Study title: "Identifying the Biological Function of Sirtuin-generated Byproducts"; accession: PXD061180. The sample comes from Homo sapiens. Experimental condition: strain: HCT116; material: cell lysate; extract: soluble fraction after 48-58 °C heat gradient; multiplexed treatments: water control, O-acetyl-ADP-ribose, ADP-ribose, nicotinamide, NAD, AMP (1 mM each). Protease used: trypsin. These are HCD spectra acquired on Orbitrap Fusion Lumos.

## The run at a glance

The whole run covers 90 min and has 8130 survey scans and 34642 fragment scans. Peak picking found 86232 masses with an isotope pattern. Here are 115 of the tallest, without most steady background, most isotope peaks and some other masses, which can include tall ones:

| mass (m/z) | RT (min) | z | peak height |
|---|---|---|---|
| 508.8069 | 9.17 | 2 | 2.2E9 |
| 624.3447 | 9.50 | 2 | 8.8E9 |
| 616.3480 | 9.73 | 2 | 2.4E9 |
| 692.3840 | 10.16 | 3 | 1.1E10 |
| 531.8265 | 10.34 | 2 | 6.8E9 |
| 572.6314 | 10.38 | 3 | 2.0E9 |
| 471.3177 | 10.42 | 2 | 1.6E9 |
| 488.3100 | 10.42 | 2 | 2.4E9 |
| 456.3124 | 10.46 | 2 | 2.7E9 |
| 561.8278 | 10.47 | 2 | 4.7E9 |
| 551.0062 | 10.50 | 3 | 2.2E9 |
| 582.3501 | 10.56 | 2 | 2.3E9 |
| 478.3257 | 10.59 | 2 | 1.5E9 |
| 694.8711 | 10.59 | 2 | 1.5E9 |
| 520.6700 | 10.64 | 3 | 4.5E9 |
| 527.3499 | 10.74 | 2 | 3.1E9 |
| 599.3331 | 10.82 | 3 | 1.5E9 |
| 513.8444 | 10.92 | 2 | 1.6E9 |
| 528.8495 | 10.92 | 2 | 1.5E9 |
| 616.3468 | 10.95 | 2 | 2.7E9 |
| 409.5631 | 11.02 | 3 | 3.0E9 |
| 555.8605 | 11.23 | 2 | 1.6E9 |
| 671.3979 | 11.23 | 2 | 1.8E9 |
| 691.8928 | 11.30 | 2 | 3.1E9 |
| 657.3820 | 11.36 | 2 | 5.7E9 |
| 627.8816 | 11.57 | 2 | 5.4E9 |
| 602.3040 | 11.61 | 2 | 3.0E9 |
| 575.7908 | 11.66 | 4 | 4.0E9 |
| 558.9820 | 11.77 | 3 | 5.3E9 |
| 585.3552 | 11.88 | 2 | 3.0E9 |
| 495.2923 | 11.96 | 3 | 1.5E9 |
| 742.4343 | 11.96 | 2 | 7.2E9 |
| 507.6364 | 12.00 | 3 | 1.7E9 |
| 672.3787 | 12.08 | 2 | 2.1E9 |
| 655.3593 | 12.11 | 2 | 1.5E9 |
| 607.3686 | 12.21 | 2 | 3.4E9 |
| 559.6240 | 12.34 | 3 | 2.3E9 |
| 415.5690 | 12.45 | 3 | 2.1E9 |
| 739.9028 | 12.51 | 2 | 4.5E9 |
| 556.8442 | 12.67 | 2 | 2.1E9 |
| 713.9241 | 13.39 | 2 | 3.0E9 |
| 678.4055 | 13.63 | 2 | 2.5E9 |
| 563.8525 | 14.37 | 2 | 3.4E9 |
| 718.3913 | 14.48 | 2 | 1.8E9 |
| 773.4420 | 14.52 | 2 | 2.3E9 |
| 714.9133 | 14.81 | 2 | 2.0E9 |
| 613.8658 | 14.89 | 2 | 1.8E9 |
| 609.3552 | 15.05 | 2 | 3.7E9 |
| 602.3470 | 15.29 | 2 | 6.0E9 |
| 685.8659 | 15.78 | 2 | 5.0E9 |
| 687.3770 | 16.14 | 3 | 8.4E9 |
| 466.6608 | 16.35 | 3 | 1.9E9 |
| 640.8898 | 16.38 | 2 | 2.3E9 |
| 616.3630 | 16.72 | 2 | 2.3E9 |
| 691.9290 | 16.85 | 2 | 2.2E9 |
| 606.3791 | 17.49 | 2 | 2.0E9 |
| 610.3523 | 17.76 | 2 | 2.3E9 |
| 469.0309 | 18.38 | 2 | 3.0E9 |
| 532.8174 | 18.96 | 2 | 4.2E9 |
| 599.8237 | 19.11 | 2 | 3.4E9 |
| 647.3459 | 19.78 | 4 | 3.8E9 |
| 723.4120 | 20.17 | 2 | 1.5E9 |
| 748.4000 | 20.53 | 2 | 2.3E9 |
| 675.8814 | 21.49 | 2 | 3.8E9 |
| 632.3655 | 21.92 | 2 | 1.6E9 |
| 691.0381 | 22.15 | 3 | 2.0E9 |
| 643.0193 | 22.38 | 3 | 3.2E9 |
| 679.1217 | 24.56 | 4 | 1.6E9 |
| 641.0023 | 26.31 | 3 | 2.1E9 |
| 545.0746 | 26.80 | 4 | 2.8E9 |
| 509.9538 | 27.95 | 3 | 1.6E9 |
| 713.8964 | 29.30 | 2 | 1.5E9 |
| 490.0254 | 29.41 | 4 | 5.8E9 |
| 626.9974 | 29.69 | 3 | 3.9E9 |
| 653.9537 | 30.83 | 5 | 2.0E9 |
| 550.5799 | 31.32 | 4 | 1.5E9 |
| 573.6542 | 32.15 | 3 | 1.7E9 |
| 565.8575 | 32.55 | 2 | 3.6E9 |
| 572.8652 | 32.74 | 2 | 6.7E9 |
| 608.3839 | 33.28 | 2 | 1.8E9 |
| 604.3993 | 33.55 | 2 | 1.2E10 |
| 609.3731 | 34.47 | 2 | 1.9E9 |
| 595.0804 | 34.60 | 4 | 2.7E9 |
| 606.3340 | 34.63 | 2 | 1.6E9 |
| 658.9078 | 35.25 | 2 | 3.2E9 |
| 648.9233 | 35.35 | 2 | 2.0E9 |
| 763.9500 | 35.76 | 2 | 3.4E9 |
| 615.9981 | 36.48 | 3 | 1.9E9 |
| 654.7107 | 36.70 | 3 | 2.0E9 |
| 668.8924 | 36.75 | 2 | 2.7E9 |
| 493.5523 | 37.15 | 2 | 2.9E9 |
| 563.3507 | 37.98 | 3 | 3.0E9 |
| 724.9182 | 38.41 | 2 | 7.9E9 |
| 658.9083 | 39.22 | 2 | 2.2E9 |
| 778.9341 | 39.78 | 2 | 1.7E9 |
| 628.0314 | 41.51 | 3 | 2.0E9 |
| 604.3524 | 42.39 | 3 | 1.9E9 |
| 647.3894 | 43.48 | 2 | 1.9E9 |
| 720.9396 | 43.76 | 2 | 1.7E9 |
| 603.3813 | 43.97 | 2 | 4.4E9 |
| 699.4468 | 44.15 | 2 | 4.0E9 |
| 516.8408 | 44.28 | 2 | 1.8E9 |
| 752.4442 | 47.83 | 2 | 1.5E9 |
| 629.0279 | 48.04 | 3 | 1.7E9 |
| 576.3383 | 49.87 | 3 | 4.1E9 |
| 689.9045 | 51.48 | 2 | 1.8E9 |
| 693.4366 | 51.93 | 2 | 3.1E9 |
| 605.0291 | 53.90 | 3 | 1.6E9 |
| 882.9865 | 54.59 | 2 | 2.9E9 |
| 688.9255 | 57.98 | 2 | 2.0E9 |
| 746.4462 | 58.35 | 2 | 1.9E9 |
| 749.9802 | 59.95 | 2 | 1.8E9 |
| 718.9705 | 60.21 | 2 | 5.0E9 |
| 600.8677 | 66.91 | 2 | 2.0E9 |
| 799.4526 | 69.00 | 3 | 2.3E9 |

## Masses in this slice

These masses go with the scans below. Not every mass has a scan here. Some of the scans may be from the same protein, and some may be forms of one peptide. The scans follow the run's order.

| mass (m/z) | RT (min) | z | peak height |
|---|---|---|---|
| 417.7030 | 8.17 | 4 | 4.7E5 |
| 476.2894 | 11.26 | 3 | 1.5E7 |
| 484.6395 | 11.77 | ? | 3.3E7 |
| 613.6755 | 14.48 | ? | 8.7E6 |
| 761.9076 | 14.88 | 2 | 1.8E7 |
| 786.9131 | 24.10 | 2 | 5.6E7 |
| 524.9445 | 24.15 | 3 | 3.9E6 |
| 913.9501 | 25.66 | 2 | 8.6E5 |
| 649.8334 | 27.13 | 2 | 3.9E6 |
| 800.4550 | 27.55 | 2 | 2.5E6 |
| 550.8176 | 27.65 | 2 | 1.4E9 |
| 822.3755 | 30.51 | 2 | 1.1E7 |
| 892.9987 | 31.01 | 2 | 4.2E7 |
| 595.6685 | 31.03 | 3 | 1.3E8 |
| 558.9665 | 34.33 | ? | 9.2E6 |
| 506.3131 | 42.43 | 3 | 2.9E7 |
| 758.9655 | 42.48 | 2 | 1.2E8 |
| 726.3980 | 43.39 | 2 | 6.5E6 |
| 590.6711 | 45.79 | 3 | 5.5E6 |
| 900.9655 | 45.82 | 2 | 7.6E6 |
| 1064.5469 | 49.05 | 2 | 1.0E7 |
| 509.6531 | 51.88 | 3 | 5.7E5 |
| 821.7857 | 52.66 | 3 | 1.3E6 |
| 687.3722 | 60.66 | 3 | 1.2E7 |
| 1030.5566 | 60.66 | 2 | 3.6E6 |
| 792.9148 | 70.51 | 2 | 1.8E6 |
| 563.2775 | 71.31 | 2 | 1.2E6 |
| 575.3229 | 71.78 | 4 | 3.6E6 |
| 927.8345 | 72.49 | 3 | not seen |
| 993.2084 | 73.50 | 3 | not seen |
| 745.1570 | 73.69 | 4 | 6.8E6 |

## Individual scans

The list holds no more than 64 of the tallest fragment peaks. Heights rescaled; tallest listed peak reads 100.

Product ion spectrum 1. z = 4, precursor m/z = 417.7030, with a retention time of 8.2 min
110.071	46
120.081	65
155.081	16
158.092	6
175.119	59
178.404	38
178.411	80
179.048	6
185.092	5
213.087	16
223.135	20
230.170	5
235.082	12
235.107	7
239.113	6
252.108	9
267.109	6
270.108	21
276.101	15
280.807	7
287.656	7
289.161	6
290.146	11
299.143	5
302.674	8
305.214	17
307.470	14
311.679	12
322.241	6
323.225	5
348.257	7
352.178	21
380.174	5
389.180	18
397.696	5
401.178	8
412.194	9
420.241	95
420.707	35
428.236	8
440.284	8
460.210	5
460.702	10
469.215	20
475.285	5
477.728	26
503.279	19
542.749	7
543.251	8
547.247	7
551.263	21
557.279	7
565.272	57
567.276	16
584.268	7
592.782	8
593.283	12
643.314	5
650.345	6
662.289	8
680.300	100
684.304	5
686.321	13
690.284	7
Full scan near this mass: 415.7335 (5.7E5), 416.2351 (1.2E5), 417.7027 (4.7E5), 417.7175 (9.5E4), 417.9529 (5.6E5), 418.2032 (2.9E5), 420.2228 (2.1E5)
Possible identities:
1. (+304.21)-DM(+15.99)FNHEENRR (prob. 99%)
Source protein: Sprouty-related, EVH1 domain-containing protein 2 (SPRED2, Q7Z698)
Fragment annotation: 420.241 (b1); 120.081 (immonium F); 175.119 (y1); 110.071 (immonium H); 420.707 (y6²⁺); 477.728 (y7²⁺); 352.178 (y5²⁺); 551.263 (y8²⁺); 469.215 (y7-NH3²⁺); 223.135 (y3²⁺); 503.279 (b2-CH4SO); 305.214 (intact tag); 567.276 (b2); 686.321 (y5-NH3); 412.194 (y6-NH3²⁺); 252.108 (int. NH); 428.236 (y3-NH3); 543.251 (y8-NH3²⁺ M+1); 280.807 (y6³⁺); 287.656 (y4²⁺); 557.279 (y4-NH3); 542.749 (y8-NH3²⁺); 650.345 (b3-CH4SO); 267.109 (int. HE); 158.092 (y1-NH3); 239.113 (int. HE-CO)

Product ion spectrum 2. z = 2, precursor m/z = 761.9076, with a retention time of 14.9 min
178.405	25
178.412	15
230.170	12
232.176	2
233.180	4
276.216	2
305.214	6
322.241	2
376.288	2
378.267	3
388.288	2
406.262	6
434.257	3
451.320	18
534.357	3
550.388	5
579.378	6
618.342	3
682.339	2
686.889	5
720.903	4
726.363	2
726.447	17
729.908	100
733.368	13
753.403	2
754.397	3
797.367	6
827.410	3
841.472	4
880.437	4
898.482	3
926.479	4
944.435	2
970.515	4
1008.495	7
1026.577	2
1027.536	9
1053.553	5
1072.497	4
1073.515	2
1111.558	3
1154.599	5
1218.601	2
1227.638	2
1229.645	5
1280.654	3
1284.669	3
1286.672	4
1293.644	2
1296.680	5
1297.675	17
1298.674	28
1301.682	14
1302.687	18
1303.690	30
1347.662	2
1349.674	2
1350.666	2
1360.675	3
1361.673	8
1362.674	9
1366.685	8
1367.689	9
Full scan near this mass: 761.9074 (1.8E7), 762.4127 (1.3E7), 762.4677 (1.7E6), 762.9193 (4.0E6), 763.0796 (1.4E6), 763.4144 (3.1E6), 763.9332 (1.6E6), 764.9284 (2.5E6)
Possible identities:
1. (+304.21)-TM(+15.99)EDFQK(+304.21) (prob. 90%)
Source protein: Bifunctional glutamate/proline--tRNA ligase (EPRS1, P07814)
Fragment annotation: 729.908 (prec-CH4SO²⁺); 451.320 (y1); 726.447 (y3); 733.368 (b4-CH4SO); 1008.495 (b6-CH4SO); 305.214 (intact tag); 406.262 (b1); 797.367 (b4); 579.378 (y2); 1053.553 (y6-CH4SO); 841.472 (y4); 1072.497 (b6); 880.437 (b5-CH4SO); 970.515 (y5); 618.342 (b3-CH4SO); 378.267 (a1); 682.339 (b3); 944.435 (b5)

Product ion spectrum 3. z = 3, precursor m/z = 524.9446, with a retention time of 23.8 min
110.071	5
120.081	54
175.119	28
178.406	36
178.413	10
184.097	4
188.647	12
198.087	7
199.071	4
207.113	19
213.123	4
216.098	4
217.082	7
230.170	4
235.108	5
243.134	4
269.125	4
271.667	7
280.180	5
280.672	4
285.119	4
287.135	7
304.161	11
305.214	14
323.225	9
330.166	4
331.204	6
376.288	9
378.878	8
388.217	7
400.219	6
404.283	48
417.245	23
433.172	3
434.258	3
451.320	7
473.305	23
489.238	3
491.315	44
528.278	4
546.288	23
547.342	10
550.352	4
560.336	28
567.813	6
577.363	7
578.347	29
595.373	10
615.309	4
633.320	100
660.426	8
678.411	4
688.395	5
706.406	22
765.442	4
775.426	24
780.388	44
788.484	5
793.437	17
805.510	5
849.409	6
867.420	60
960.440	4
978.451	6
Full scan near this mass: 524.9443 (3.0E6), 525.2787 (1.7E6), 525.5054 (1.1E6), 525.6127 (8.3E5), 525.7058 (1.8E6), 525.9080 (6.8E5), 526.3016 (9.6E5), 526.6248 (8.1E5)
Possible identities:
1. (+304.21)-VSSQSFSEIER (prob. 99%)
Source protein: ADP-ribosylation factor GTPase-activating protein 2 (ARFGAP2, Q8N6H7)
Fragment annotation: 633.320 (y5); 867.420 (y7); 120.081 (immonium F); 404.283 (b1); 491.315 (b2); 780.388 (y6); 578.347 (b3); 175.119 (y1); 560.336 (b3-H2O); 775.426 (b5-H2O); 417.245 (y3); 546.288 (y4); 473.305 (b2-H2O); 706.406 (b4); 207.113 (int. SF-CO); 793.437 (b5); 305.214 (intact tag); 304.161 (y2); 376.288 (a1); 287.135 (y2-NH3); 217.082 (int. SE); 198.087 (int. SQ-H2O); 978.451 (y8-NH3); 849.409 (y7-H2O); 400.219 (y3-NH3); 688.395 (b4-H2O); 235.108 (int. SF); 765.442 (a5); 199.071 (int. SE-H2O); 550.352 (a3); 615.309 (y5-H2O); 216.098 (int. SQ); 243.134 (int. EI); 528.278 (y4-H2O); 330.166 (int. SEI); 678.411 (a4); 489.238 (y8-H2O²⁺)

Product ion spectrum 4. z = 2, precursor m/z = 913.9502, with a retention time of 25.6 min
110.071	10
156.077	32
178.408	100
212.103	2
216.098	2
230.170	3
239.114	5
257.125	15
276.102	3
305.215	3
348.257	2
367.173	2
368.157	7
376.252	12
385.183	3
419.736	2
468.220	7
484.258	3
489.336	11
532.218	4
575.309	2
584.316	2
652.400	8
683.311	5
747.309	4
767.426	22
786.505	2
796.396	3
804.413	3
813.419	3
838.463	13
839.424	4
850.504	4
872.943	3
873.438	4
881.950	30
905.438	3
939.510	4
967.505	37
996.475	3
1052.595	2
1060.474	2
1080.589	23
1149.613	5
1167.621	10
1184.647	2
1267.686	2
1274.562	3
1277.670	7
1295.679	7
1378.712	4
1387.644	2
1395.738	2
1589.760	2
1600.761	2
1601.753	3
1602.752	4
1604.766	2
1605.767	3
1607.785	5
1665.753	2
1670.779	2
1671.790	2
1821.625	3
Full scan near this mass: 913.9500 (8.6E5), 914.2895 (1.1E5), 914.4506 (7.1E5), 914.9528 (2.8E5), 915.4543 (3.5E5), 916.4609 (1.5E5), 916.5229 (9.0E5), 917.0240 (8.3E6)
Possible identities:
1. (+304.21)-ALYDAELSQM(+15.99)QTH (prob. 99%)
Source protein: Keratin, type II cytoskeletal 6B (KRT6B, P04259) (or a close relative), a common contaminant
Fragment annotation: 967.505 (b6); 156.077 (y1); 881.950 (prec-CH4SO²⁺); 1080.589 (b7); 767.426 (b4); 257.125 (y2); 838.463 (b5); 376.252 (b1); 489.336 (b2); 1167.621 (b8); 110.071 (immonium H); 652.400 (b3); 1295.679 (b9); 468.220 (y4-CH4SO); 1277.670 (b9-H2O); 368.157 (y3-NH3); 239.114 (y2-H2O); 683.311 (y6-CH4SO); 1149.613 (b8-H2O); 939.510 (a6); 747.309 (y6); 532.218 (y4); 1378.712 (b10-CH4SO); 276.102 (int. QM(+15.99)); 796.396 (y7-CH4SO); 385.183 (y3); 305.215 (intact tag); 905.438 (prec-NH3²⁺); 1274.562 (y11-CH4SO); 996.475 (y9-CH4SO); 216.098 (int. SQ); 1052.595 (a7); 1060.474 (y9); 367.173 (y3-H2O); 1267.686 (a9); 1387.644 (y12-CH4SO); 348.257 (a1)

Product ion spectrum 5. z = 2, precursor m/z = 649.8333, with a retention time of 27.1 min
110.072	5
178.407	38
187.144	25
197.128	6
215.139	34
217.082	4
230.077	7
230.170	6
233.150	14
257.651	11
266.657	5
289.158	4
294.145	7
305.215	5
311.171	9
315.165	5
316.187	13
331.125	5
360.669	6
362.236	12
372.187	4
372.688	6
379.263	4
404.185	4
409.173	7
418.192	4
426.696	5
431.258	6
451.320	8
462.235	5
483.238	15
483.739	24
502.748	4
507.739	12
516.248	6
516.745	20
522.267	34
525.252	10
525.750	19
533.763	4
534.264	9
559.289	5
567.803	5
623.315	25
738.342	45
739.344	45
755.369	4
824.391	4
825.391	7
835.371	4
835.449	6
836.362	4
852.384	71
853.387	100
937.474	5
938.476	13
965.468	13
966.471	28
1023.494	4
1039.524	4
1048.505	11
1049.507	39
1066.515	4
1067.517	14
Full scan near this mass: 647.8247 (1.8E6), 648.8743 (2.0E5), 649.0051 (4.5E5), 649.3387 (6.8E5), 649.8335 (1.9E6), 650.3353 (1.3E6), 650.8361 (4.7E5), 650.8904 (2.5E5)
Possible identities:
1. (+304.21)-GC(+57.02)TDNLTLT (prob. 99%)
Source protein: PDZ and LIM domain protein 1 (PDLIM1, O00151)
Fragment annotation: 852.384 (b5); 738.342 (b4); 522.267 (b2); 215.139 (y2-H2O); 623.315 (b3); 233.150 (y2); 316.187 (y3-H2O); 965.468 (b6); 362.236 (b1); 1048.505 (b7-H2O); 937.474 (a6); 305.215 (intact tag); 331.125 (int. TDN); 1066.515 (b7); 824.391 (a5)

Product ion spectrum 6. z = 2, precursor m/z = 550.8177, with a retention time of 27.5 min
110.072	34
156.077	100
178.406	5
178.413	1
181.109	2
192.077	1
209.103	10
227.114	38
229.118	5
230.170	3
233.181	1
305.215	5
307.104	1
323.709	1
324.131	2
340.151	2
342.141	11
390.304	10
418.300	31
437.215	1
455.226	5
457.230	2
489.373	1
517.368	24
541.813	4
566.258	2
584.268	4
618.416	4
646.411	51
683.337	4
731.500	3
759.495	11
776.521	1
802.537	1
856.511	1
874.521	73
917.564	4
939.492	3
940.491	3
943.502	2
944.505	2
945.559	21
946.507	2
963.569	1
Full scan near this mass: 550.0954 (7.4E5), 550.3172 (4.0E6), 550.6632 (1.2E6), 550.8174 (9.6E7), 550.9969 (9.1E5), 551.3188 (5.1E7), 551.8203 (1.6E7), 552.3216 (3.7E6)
Possible identities:
1. (+304.21)-IVEIDAH (prob. 99%)
Source protein: Proteasome subunit alpha type-5 (PSMA5, P28066)
Fragment annotation: 156.077 (y1); 874.521 (b5); 646.411 (b3); 227.114 (y2); 110.072 (immonium H); 418.300 (b1); 517.368 (b2); 945.559 (b6); 759.495 (b4); 342.141 (y3); 209.103 (y2-H2O); 390.304 (a1); 229.118 (int. VE); 455.226 (y4); 305.215 (intact tag); 618.416 (a3); 683.337 (y6); 541.813 (prec-H2O²⁺); 584.268 (y5); 917.564 (a6); 731.500 (a4); 566.258 (y5-H2O); 324.131 (y3-H2O); 457.230 (int. VEID); 489.373 (a2); 856.511 (b5-H2O); 437.215 (y4-H2O)

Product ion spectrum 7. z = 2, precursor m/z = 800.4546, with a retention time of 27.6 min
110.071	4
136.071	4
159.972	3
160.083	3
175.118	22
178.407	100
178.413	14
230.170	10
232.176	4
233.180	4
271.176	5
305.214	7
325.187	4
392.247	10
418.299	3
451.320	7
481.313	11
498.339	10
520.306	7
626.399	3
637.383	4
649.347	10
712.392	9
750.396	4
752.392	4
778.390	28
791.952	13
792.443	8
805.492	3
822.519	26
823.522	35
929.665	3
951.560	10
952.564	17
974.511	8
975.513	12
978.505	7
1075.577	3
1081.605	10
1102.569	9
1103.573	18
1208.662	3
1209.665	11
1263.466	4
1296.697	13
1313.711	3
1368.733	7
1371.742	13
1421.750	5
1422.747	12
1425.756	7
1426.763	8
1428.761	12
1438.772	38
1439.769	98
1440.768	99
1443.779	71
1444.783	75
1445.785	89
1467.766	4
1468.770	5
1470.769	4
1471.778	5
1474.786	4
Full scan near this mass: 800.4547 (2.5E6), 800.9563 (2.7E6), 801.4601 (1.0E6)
Possible identities:
1. (+304.21)-SQEEPVQPLLR (prob. 99%)
Source protein: Probable RNA polymerase II nuclear localization protein SLC7A6OS (SLC7A6OS, Q96CW6)
Fragment annotation: 778.390 (b4); 822.519 (y7); 175.118 (y1); 481.313 (y4-NH3); 649.347 (b3); 392.247 (b1); 951.560 (y8); 498.339 (y4); 1102.569 (b7); 974.511 (b6); 305.214 (intact tag); 520.306 (b2); 271.176 (y2-NH3); 750.396 (a4); 1208.662 (y10); 626.399 (y5); 805.492 (y7-NH3)

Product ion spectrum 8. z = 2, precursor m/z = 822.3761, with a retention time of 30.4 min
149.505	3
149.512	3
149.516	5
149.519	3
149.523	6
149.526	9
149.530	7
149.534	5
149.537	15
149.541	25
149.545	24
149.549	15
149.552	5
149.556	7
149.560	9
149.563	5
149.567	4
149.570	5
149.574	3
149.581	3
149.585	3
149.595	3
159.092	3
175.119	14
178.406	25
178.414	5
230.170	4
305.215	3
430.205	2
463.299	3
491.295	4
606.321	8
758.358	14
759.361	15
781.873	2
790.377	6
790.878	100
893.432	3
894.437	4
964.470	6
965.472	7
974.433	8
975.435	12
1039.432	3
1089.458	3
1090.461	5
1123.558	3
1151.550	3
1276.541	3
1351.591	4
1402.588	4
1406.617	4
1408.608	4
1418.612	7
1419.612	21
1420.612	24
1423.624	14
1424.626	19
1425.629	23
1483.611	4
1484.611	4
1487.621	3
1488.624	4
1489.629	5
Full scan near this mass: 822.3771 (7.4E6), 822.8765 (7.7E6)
Possible identities:
1. (+304.21)-WDTDAAWGM(+15.99)DR (prob. 90%)
Source protein: ADP-ribosylation factor GTPase-activating protein 2 (ARFGAP2, Q8N6H7)
Fragment annotation: 175.119 (y1); 758.358 (y7-CH4SO); 606.321 (b2); 974.433 (y9-CH4SO); 790.377 (prec-CH4SO²⁺); 964.470 (b6); 491.295 (b1); 894.437 (b5 M+1); 159.092 (immonium W); 893.432 (b5); 463.299 (a1); 305.215 (intact tag); 1089.458 (y10-CH4SO); 430.205 (y4-CH4SO)

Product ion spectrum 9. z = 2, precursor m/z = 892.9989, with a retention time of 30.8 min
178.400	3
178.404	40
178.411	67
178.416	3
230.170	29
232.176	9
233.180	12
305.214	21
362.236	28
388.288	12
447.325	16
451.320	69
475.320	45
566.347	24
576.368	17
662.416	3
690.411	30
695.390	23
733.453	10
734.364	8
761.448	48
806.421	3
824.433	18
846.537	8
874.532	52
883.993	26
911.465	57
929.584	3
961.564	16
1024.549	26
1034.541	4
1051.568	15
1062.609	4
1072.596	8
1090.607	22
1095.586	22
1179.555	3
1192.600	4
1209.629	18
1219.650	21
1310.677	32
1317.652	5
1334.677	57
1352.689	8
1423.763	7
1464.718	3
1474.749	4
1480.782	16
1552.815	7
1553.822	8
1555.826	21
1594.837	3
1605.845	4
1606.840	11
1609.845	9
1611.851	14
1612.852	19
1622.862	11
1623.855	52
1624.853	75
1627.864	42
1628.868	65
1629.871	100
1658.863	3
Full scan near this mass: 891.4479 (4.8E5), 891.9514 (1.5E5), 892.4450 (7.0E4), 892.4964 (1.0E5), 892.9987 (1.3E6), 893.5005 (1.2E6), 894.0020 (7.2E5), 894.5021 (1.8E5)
Possible identities:
1. (+304.21)-GITNALSEEDK(+304.21) (prob. 99%)
Source protein: Bifunctional glutamate/proline--tRNA ligase (EPRS1, P07814)
Fragment annotation: 451.320 (y1); 911.465 (y5); 1334.677 (b10); 874.532 (b6); 761.448 (b5); 475.320 (b2); 1310.677 (y9); 690.411 (b4); 362.236 (b1); 1024.549 (y6); 883.993 (prec-H2O²⁺); 566.347 (y2); 695.390 (y3); 1095.586 (y7); 1090.607 (b8); 305.214 (intact tag); 1219.650 (b9); 1209.629 (y8); 824.433 (y4); 576.368 (b3); 447.325 (a2); 961.564 (b7); 733.453 (a5); 846.537 (a6); 1072.596 (b8-H2O); 1423.763 (y10); 1317.652 (b10-NH3); 1192.600 (y8-NH3); 1062.609 (a8); 662.416 (a4); 806.421 (y4-H2O)

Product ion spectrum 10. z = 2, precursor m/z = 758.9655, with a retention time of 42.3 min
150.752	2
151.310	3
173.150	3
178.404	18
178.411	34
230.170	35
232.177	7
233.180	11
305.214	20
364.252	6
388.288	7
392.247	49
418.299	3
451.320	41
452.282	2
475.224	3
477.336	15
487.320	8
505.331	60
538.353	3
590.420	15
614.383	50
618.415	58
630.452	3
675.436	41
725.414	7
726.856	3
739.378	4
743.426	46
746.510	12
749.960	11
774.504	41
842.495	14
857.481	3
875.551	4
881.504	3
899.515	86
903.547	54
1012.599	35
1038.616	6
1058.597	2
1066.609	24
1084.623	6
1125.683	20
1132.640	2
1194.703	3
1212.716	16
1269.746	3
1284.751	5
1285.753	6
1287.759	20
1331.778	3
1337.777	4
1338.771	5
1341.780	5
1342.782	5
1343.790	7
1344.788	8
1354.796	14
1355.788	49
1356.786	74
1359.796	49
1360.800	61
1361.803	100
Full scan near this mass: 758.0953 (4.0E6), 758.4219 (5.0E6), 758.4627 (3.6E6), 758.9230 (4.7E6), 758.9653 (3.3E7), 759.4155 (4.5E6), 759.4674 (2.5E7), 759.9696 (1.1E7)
Possible identities:
1. (+304.21)-SLIGVEYK(+304.21) (prob. 99%)
Source protein: Bifunctional glutamate/proline--tRNA ligase (EPRS1, P07814)
Fragment annotation: 899.515 (y5); 505.331 (b2); 618.415 (b3); 903.547 (b6); 614.383 (y2); 392.247 (b1); 743.426 (y3); 774.504 (b5); 451.320 (y1); 675.436 (b4); 1012.599 (y6); 1066.609 (b7); 305.214 (intact tag); 1125.683 (y7); 590.420 (a3); 477.336 (a2); 842.495 (y4); 746.510 (a5); 749.960 (prec-H2O²⁺); 487.320 (b2-H2O); 725.414 (y3-H2O); 1038.616 (a7); 364.252 (a1); 875.551 (a6); 881.504 (y5-H2O)

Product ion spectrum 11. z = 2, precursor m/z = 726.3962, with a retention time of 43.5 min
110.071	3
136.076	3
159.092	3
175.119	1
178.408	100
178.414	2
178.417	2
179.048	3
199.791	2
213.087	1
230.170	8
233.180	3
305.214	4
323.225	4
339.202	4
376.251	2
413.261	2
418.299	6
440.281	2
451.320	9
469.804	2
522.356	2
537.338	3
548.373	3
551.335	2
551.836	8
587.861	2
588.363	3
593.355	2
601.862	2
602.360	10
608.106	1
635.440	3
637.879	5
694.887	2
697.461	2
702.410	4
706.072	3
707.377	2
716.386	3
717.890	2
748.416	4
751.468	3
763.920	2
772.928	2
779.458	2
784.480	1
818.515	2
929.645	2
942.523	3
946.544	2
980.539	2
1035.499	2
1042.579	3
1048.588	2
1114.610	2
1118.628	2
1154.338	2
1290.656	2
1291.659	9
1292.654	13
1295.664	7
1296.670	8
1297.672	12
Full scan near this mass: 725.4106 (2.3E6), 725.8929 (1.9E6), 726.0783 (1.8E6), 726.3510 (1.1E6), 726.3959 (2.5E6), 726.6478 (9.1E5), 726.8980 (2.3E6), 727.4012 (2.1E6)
Possible identities: no reliable match

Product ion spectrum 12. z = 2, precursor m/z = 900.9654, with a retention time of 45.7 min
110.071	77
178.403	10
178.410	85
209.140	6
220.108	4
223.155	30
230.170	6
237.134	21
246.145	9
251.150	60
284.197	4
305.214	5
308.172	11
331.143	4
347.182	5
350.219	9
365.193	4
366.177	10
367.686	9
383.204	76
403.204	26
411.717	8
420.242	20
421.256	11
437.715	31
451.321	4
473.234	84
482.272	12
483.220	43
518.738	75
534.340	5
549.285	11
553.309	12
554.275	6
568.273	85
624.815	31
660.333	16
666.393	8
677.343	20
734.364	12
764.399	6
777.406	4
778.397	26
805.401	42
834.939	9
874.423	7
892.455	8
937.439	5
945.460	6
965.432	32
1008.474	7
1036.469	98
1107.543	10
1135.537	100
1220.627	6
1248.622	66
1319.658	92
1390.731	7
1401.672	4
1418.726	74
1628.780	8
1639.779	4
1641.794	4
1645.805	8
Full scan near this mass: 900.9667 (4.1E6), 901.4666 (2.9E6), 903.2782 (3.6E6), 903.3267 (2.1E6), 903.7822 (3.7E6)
Possible identities:
1. (+304.21)-DEQGAC(+57.02)AVLAVHLN (prob. 99%)
Source protein: Macrophage-capping protein (CAPG, P40121)
Fragment annotation: 1135.537 (b8); 1036.469 (b7); 1319.658 (b10); 110.071 (immonium H); 383.204 (y3); 1418.726 (b11); 1248.622 (b9); 251.150 (int. HL); 805.401 (b5); 965.432 (b6); 223.155 (int. HL-CO); 778.397 (b12²⁺); 237.134 (int. VH); 677.343 (b3); 420.242 (b1); 734.364 (b4); 553.309 (y5); 482.272 (y4); 308.172 (int. AVH); 549.285 (b2); 421.256 (int. LAVH); 366.177 (y3-NH3); 1107.543 (a8); 350.219 (int. VHL); 834.939 (b13²⁺); 246.145 (y2); 666.393 (y6); 892.455 (prec-NH3²⁺); 1390.731 (a11); 1008.474 (a7); 209.140 (int. VH-CO); 1220.627 (a9); 937.439 (a6); 305.214 (intact tag); 284.197 (int. AVL); 331.143 (int. C(+57.02)AV); 777.406 (a5); 365.193 (y3-H2O)

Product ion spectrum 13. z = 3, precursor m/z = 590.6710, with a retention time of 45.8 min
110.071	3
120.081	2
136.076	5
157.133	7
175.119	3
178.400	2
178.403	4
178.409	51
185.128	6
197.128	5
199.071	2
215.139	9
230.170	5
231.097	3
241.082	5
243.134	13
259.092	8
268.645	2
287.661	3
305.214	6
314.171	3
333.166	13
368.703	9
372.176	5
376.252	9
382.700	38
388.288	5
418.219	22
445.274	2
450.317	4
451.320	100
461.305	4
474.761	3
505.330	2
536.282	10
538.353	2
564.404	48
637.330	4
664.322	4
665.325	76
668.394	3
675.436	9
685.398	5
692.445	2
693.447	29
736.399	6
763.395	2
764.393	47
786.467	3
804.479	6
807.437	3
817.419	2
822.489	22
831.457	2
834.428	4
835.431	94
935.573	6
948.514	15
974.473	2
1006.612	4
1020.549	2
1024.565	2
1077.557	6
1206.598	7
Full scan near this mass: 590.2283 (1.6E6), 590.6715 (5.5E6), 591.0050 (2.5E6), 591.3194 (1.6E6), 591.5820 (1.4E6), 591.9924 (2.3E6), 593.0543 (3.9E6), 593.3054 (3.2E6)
Possible identities:
1. (+304.21)-AC(+57.02)EVALEEIK(+304.21) (prob. 99%)
Source protein: Brefeldin A-inhibited guanine nucleotide-exchange protein 1 (ARFGEF1, Q9Y6D6)
Fragment annotation: 451.320 (y1); 835.431 (b5); 665.325 (b3); 564.404 (y2); 764.393 (b4); 693.447 (y3); 822.489 (y4); 948.514 (b6); 243.134 (int. LE); 536.282 (b2); 376.252 (b1); 215.139 (int. LE-CO); 675.436 (y3-H2O); 259.092 (int. EE); 1206.598 (b8); 157.133 (int. AL-CO); 1077.557 (b7); 935.573 (y5); 305.214 (intact tag); 804.479 (y4-H2O); 736.399 (a4); 185.128 (int. AL); 241.082 (int. EE-H2O); 372.176 (int. LEE); 637.330 (a3); 1006.612 (y6); 231.097 (int. EE-CO); 807.437 (a5); 314.171 (int. ALE); 817.419 (b5-H2O)

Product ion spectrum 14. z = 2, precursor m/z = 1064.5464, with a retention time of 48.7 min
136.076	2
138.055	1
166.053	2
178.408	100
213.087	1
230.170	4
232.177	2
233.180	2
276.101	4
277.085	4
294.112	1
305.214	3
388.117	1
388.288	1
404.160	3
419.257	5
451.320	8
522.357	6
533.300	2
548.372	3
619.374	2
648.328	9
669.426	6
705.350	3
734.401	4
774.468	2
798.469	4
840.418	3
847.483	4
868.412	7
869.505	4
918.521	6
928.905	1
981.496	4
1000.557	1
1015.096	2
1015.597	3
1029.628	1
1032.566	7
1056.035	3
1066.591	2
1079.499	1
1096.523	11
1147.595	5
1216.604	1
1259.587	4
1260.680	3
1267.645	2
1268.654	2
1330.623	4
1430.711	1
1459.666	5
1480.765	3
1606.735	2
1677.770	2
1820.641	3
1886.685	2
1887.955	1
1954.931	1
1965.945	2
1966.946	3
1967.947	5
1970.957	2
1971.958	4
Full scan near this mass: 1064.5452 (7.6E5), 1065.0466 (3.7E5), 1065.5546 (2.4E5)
Possible identities:
1. (+304.21)-NNDGYIDYAEFAK(+304.21) (prob. 99%)
Source protein: Multiple coagulation factor deficiency protein 2 (MCFD2, Q8NI22)
Fragment annotation: 1096.523 (b7); 648.328 (b3); 451.320 (y1); 1032.566 (y6); 868.412 (b5); 669.426 (y3); 522.357 (y2); 1147.595 (y7); 419.257 (b1); 1459.666 (b10); 869.505 (y5); 1259.587 (b8); 981.496 (b6); 1330.623 (b9); 798.469 (y4); 1056.035 (prec-NH3²⁺); 1480.765 (y10); 305.214 (intact tag); 705.350 (b4); 840.418 (a5); 1260.680 (y8); 1677.770 (b12); 136.076 (immonium Y); 1606.735 (b11); 533.300 (b2); 1079.499 (b7-NH3)

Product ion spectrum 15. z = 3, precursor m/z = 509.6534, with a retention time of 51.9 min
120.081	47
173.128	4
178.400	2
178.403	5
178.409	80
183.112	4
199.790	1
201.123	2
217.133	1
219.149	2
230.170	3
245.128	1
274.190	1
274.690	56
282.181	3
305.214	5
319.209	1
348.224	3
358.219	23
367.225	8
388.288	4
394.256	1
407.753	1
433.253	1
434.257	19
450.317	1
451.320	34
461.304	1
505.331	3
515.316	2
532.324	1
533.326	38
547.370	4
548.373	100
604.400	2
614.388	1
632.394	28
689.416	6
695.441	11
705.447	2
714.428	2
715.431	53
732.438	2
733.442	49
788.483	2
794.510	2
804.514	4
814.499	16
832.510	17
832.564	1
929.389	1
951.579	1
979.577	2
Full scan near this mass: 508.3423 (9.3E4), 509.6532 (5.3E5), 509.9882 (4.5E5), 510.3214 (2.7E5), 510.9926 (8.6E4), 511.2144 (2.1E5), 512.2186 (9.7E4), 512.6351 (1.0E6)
Possible identities:
1. (+304.21)-EVVTVFPK(+304.21) (prob. 99%)
Source protein: PDZ and LIM domain protein 1 (PDLIM1, O00151)
Fragment annotation: 548.373 (y2); 274.690 (y2²⁺); 715.431 (b4-H2O); 733.442 (b4); 120.081 (immonium F); 533.326 (b2); 451.320 (y1); 632.394 (b3); 434.257 (b1); 832.510 (b5); 814.499 (b5-H2O); 695.441 (y3); 305.214 (intact tag); 173.128 (int. VT-CO); 804.514 (a5); 183.112 (int. VT-H2O); 348.224 (y3²⁺); 505.331 (a2); 979.577 (b6); 201.123 (int. VT); 604.400 (a3); 515.316 (b2-H2O); 705.447 (a4); 794.510 (y4); 217.133 (int. FP-CO); 614.388 (b3-H2O); 951.579 (a6); 245.128 (int. FP)

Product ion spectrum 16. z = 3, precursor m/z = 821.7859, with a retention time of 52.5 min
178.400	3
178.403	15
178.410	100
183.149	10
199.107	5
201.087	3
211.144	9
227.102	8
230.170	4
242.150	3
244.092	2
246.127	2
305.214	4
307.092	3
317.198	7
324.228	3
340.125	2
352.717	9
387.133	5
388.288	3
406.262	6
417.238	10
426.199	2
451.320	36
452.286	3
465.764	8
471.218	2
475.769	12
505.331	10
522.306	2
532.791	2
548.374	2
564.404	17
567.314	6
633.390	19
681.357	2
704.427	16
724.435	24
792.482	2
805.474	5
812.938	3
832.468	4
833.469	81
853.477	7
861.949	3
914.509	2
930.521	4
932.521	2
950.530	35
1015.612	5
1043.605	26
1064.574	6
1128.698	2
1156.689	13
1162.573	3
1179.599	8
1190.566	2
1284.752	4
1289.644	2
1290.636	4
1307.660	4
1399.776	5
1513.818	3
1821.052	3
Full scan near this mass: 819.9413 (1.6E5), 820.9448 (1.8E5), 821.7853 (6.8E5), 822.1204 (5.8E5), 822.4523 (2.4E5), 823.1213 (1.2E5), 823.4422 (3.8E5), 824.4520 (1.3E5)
Possible identities:
1. (+304.21)-TVQAEPLIQDNPEC(+57.02)LK(+304.21) (prob. 99%)
Source protein: Kelch-like protein 7 (KLHL7, Q8IXQ5)
Fragment annotation: 833.469 (b5); 451.320 (y1); 950.530 (y5); 1043.605 (b7); 724.435 (y3); 633.390 (b3); 564.404 (y2); 704.427 (b4); 1156.689 (b8); 475.769 (y5²⁺); 505.331 (b2); 183.149 (int. PL-CO); 211.144 (int. PL); 1179.599 (y7); 227.102 (int. EP); 853.477 (y4); 406.262 (b1); 1064.574 (y6); 567.314 (int. PLIQD); 199.107 (int. EP-CO); 1399.776 (b10); 805.474 (a5); 1015.612 (a7); 387.133 (int. PEC(+57.02)); 1307.660 (y8); 930.521 (b6); 1290.636 (y8-NH3); 305.214 (intact tag); 1284.752 (b9); 452.286 (int. PLIQ); 242.150 (int. IQ); 324.228 (int. PLI); 201.087 (int. AE); 1513.818 (b11); 1162.573 (y7-NH3); 244.092 (int. QD); 1128.698 (a8); 471.218 (int. IQDN); 1289.644 (y8-H2O); 681.357 (int. PLIQDN); 932.521 (y5-H2O); 532.791 (y6²⁺); 426.199 (int. QAEP)

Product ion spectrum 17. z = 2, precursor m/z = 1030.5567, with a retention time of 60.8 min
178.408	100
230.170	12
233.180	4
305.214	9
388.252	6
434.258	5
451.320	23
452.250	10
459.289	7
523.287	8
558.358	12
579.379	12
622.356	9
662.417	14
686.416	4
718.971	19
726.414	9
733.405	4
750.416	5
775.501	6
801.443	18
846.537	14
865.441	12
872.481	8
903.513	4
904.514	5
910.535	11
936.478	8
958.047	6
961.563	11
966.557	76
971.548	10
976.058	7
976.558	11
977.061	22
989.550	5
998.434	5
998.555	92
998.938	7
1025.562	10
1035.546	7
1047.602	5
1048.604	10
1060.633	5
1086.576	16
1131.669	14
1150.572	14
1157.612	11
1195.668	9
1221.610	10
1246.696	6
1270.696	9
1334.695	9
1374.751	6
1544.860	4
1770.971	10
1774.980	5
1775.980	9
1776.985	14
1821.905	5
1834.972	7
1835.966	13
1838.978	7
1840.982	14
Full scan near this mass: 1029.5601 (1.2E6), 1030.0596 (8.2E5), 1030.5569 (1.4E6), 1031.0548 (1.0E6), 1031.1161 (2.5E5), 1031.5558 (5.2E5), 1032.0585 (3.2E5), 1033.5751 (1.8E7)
Possible identities:
1. (+304.21)-M(+15.99)AVQDAVDALM(+15.99)QK(+304.21) (prob. 99%)
Source protein: Ran GTPase-activating protein 1 (RANGAP1, P46060)
Fragment annotation: 998.555 (prec-CH4SO²⁺); 451.320 (y1); 801.443 (b5-CH4SO); 1086.576 (b8-CH4SO); 662.417 (y3-CH4SO); 846.537 (y5-CH4SO); 1150.572 (b8); 1131.669 (y8-CH4SO); 579.379 (y2); 865.441 (b5); 558.358 (b3-CH4SO); 961.563 (y6-CH4SO); 1157.612 (b9-CH4SO); 910.535 (y5); 1221.610 (b9); 452.250 (b1); 1025.562 (y6); 971.548 (b7-CH4SO); 305.214 (intact tag); 1195.668 (y8); 1270.696 (b10-CH4SO); 1334.695 (b10); 622.356 (b3); 726.414 (y3); 872.481 (b6-CH4SO); 936.478 (b6); 523.287 (b2); 459.289 (b2-CH4SO); 1035.546 (b7); 775.501 (y4-CH4SO); 1246.696 (y9-CH4SO); 1374.751 (y10-CH4SO); 1060.633 (y7-CH4SO); 750.416 (b4); 686.416 (b4-CH4SO); 1544.860 (y12-CH4SO)

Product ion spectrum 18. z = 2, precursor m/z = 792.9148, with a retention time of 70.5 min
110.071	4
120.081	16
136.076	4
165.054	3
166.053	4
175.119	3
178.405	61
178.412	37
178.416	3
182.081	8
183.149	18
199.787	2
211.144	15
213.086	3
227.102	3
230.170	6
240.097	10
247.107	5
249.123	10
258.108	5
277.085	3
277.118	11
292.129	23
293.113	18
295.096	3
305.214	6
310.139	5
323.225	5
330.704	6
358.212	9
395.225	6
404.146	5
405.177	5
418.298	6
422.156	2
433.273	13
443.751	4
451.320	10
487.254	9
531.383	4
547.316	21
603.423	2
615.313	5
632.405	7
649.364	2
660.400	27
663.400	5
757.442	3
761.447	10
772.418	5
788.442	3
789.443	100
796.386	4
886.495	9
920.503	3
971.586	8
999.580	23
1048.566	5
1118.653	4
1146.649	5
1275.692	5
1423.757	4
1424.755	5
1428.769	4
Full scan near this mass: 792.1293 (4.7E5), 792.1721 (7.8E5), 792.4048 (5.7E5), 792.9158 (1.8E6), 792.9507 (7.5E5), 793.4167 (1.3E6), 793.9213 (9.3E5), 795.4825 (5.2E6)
Possible identities:
1. (+304.21)-QNLEPLFEQY (prob. 99%)
Source protein: Keratin, type II cytoskeletal 6B (KRT6B, P04259) (or a close relative), a common contaminant
Fragment annotation: 789.443 (b4); 660.400 (b3); 292.129 (y2-H2O); 999.580 (b6); 547.316 (b2); 293.113 (y2-NH3); 183.149 (int. PL-CO); 120.081 (immonium F); 211.144 (int. PL); 433.273 (b1); 277.118 (int. FE); 249.123 (int. FE-CO); 240.097 (int. EQ-H2O); 761.447 (a4); 886.495 (b5); 358.212 (int. PLF); 487.254 (int. EPLF); 182.081 (y1); 971.586 (a6); 632.405 (a3); 305.214 (intact tag); 258.108 (int. EQ); 310.139 (y2); 1146.649 (b7); 1275.692 (b8); 615.313 (int. PLFEQ); 772.418 (b4-NH3); 405.177 (int. FEQ); 136.076 (immonium Y); 796.386 (y6); 1118.653 (a7); 227.102 (int. EP); 422.156 (y3-NH3)

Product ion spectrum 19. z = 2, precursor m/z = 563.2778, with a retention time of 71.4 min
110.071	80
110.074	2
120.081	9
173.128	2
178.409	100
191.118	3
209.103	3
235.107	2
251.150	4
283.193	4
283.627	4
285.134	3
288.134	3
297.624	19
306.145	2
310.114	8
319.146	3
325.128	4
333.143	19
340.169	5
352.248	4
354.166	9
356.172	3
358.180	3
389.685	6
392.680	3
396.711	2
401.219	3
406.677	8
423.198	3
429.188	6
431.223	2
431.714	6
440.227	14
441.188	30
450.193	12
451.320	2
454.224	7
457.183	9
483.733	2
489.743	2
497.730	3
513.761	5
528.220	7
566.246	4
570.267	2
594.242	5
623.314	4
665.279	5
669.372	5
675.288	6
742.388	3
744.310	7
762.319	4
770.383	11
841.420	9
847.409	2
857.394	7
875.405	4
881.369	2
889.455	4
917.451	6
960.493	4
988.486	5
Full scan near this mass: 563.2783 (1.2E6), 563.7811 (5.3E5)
Possible identities: unassigned

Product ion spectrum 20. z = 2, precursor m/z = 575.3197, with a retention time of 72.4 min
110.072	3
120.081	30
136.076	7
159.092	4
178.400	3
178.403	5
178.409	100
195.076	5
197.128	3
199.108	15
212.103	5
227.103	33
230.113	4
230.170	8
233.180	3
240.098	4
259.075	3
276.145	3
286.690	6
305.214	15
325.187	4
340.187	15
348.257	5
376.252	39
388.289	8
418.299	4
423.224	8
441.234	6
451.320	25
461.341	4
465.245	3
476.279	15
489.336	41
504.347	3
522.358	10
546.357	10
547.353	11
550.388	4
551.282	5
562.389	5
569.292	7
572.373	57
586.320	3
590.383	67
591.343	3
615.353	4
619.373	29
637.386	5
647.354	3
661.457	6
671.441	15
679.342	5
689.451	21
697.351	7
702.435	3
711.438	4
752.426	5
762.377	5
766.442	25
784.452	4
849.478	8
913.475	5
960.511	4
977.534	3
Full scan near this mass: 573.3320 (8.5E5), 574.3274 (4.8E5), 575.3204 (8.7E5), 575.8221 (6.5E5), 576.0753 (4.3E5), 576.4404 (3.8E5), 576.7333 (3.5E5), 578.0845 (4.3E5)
Possible identities: none found

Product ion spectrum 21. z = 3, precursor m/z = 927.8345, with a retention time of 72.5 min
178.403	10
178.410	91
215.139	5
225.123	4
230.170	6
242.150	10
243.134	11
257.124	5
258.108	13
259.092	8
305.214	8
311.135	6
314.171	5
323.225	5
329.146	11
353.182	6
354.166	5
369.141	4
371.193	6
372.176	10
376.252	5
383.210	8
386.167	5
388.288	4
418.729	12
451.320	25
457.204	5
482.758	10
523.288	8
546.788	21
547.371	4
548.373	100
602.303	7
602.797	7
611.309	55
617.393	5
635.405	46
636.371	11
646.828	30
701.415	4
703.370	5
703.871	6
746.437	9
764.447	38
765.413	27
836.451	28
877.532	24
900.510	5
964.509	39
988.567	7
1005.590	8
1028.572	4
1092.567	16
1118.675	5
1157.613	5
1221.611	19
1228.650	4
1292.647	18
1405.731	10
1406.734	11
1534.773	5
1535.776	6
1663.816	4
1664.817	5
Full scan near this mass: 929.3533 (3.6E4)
Possible identities:
1. (+304.21)-AM(+15.99)LEAQQEALEELQLESPK(+304.21) (prob. 99%)
Source protein: Large ribosomal subunit protein mL40 (MRPL40, Q9NQ50)
Fragment annotation: 548.373 (y2); 635.405 (y3); 964.509 (b6); 764.447 (y4); 836.451 (b5); 765.413 (b4); 451.320 (y1); 877.532 (y5); 1221.611 (b8); 1292.647 (b9); 1092.567 (b7); 258.108 (int. QE); 243.134 (int. LE); 329.146 (int. EAQ); 636.371 (b3); 1406.734 (b10 M+1); 372.176 (int. LEE); 1405.731 (b10); 242.150 (int. LQ); 746.437 (y4-H2O); 1005.590 (y6); 523.288 (b2); 259.092 (int. EE); 305.214 (intact tag); 988.567 (y6-NH3); 371.193 (int. ELQ); 1535.776 (b11 M+1); 353.182 (int. ELQ-H2O); 311.135 (int. EAQ-H2O); 1118.675 (y7); 354.166 (int. LEE-H2O); 215.139 (int. LE-CO); 900.510 (b6-CH4SO); 314.171 (int. LEA); 457.204 (int. EAQQ); 376.252 (b1); 386.167 (int. QQE); 1664.817 (b12 M+1); 617.393 (y3-H2O); 1157.613 (b8-CH4SO); 1534.773 (b11); 257.124 (int. QQ); 1228.650 (b9-CH4SO); 1028.572 (b7-CH4SO); 701.415 (b4-CH4SO); 225.123 (int. LE-H2O); 1663.816 (b12)

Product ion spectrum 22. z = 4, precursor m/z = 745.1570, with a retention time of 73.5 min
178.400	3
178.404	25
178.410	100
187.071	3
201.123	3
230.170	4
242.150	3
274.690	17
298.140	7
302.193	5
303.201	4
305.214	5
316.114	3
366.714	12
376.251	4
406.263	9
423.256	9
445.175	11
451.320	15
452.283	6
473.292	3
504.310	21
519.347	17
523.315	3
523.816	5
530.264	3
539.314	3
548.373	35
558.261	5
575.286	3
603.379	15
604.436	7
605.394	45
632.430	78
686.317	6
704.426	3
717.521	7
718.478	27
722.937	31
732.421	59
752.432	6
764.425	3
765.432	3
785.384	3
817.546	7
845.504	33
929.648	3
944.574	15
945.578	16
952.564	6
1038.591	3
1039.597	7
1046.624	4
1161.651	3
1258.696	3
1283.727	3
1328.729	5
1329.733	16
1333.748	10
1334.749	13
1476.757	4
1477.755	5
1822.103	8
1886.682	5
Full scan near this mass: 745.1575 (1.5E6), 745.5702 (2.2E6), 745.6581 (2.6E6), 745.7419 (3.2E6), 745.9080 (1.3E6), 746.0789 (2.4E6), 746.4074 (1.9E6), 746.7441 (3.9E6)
Possible identities:
1. (+304.21)-AQVEIVTDGEEPAEM(+15.99)IQVLGPK(+304.21) (prob. 98%)
Source protein: Macrophage-capping protein (CAPG, P40121)
Fragment annotation: 732.421 (b4); 605.394 (y3); 548.373 (y2); 845.504 (b5); 718.478 (y4); 504.310 (b2); 274.690 (y2²⁺); 945.578 (b6 M+1); 944.574 (b6); 603.379 (b3); 451.320 (y1); 445.175 (int. PAEM(+15.99)); 817.546 (y5); 298.140 (int. EPA); 686.317 (int. PAEM(+15.99)IQ); 558.261 (int. PAEM(+15.99)I); 305.214 (intact tag); 303.201 (y3²⁺); 376.251 (b1); 316.114 (int. GEE); 704.426 (a4)

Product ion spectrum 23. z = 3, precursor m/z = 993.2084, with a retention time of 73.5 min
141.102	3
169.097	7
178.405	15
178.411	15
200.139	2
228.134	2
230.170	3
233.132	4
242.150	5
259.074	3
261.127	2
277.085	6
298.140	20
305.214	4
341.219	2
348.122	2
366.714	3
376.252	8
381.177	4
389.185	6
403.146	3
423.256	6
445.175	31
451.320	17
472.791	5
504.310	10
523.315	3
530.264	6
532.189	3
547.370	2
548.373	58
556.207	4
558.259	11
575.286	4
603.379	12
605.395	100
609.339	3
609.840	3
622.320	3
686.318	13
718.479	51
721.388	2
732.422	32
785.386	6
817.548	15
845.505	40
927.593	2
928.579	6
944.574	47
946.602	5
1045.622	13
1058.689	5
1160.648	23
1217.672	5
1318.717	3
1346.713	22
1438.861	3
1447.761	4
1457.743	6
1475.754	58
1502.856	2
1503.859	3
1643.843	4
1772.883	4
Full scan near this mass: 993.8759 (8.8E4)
Same neutral mass as scan 22, at another charge and at about the same time. The peaks in common include that scan's b4, b5, b6, y1, y2, y3, y4 and y5.
Possible identities:
1. (+304.21)-AQVEIVTDGEEPAEM(+15.99)IQVLGPK(+304.21) (prob. 99%)
Source protein: Macrophage-capping protein (CAPG, P40121)
Fragment annotation: 605.395 (y3); 548.373 (y2); 1475.754 (b11); 718.479 (y4); 944.574 (b6); 845.505 (b5); 732.422 (b4); 445.175 (int. PAEM(+15.99)); 1160.648 (b8); 1346.713 (b10); 298.140 (int. EPA); 451.320 (y1); 817.548 (y5); 686.318 (int. PAEM(+15.99)IQ); 1045.622 (b7); 603.379 (b3); 558.259 (int. PAEM(+15.99)I); 504.310 (b2); 376.252 (b1); 169.097 (int. PA); 389.185 (int. M(+15.99)IQ); 277.085 (int. EM(+15.99)); 928.579 (y6-NH3); 1457.743 (b11-H2O); 1217.672 (b9); 242.150 (int. IQ); 1058.689 (y7); 1447.761 (a11); 1643.843 (b13); 305.214 (intact tag); 233.132 (int. M(+15.99)I-CO); 1772.883 (b14); 1318.717 (a10); 1438.861 (y11-CH4SO); 141.102 (int. PA-CO); 1503.859 (y11 M+1); 403.146 (int. TDGE); 259.074 (int. EM(+15.99)-H2O); 341.219 (int. IQV); 228.134 (int. QV); 348.122 (int. AEM(+15.99)); 1502.856 (y11); 261.127 (int. M(+15.99)I); 200.139 (int. QV-CO)

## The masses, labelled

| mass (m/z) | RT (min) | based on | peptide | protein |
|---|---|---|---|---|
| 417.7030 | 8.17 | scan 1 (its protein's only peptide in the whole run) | (+304.21)-DM(+15.99)FNHEENRR | SPRED2 (rests on one peptide) |
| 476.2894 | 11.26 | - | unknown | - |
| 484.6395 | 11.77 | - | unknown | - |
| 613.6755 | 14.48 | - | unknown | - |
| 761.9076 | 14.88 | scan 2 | (+304.21)-TM(+15.99)EDFQK(+304.21) | EPRS1 |
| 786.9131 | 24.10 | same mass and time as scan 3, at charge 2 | (+304.21)-VSSQSFSEIER | ARFGAP2 |
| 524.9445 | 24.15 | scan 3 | (+304.21)-VSSQSFSEIER | ARFGAP2 |
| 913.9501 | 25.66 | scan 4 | (+304.21)-ALYDAELSQM(+15.99)QTH | KRT6B (or a close relative), a contaminant |
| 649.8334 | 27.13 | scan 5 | (+304.21)-GC(+57.02)TDNLTLT | PDLIM1 |
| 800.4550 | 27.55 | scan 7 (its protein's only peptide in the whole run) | (+304.21)-SQEEPVQPLLR | SLC7A6OS (rests on one peptide) |
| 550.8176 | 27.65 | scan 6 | (+304.21)-IVEIDAH | PSMA5 |
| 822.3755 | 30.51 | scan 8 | (+304.21)-WDTDAAWGM(+15.99)DR | ARFGAP2 |
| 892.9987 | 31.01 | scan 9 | (+304.21)-GITNALSEEDK(+304.21) | EPRS1 |
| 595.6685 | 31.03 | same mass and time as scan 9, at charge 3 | (+304.21)-GITNALSEEDK(+304.21) | EPRS1 |
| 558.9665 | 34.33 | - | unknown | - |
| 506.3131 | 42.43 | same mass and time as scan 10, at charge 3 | (+304.21)-SLIGVEYK(+304.21) | EPRS1 |
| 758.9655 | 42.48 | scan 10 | (+304.21)-SLIGVEYK(+304.21) | EPRS1 |
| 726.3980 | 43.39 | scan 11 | unknown | - |
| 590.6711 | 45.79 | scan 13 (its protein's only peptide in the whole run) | (+304.21)-AC(+57.02)EVALEEIK(+304.21) | ARFGEF1 (rests on one peptide) |
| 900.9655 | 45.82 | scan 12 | (+304.21)-DEQGAC(+57.02)AVLAVHLN | CAPG |
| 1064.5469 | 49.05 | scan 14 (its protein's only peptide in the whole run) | (+304.21)-NNDGYIDYAEFAK(+304.21) | MCFD2 (rests on one peptide) |
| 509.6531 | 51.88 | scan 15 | (+304.21)-EVVTVFPK(+304.21) | PDLIM1 |
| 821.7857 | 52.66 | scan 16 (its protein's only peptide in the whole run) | (+304.21)-TVQAEPLIQDNPEC(+57.02)LK(+304.21) | KLHL7 (rests on one peptide) |
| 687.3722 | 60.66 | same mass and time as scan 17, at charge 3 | (+304.21)-M(+15.99)AVQDAVDALM(+15.99)QK(+304.21) | RANGAP1 |
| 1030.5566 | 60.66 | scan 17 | (+304.21)-M(+15.99)AVQDAVDALM(+15.99)QK(+304.21) | RANGAP1 |
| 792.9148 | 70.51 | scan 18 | (+304.21)-QNLEPLFEQY | KRT6B (or a close relative), a contaminant |
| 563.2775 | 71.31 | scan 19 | unknown | - |
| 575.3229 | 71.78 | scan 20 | unknown | - |
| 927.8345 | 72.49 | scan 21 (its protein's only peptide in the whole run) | (+304.21)-AM(+15.99)LEAQQEALEELQLESPK(+304.21) | MRPL40 (rests on one peptide) |
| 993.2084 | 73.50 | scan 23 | (+304.21)-AQVEIVTDGEEPAEM(+15.99)IQVLGPK(+304.21) | CAPG |
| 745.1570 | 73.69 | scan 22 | (+304.21)-AQVEIVTDGEEPAEM(+15.99)IQVLGPK(+304.21) | CAPG |

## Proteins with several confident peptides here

- Scans 2, 9 and 10: 3 peptides of Bifunctional glutamate/proline--tRNA ligase (EPRS1, P07814). These scans cover residues 944-951, 1310-1320 and 1429-1435 of its 1512 residues.
- Scans 3 and 8: 2 peptides of ADP-ribosylation factor GTPase-activating protein 2 (ARFGAP2, Q8N6H7). These scans cover residues 236-246 and 373-383 of its 521 residues.
- Scans 4 and 18: 2 peptides of Keratin, type II cytoskeletal 6B (KRT6B, P04259), a common contaminant. These scans cover residues 208-217 and 300-312 of its 564 residues. Each could also come from a close relative.
- Scans 5 and 15: 2 peptides of PDZ and LIM domain protein 1 (PDLIM1, O00151). These scans cover residues 72-80 and 322-329 of its 329 residues.
- Scans 12, 22 and 23: 2 peptides of Macrophage-capping protein (CAPG, P40121). These scans cover residues 72-85 and 206-227 of its 348 residues.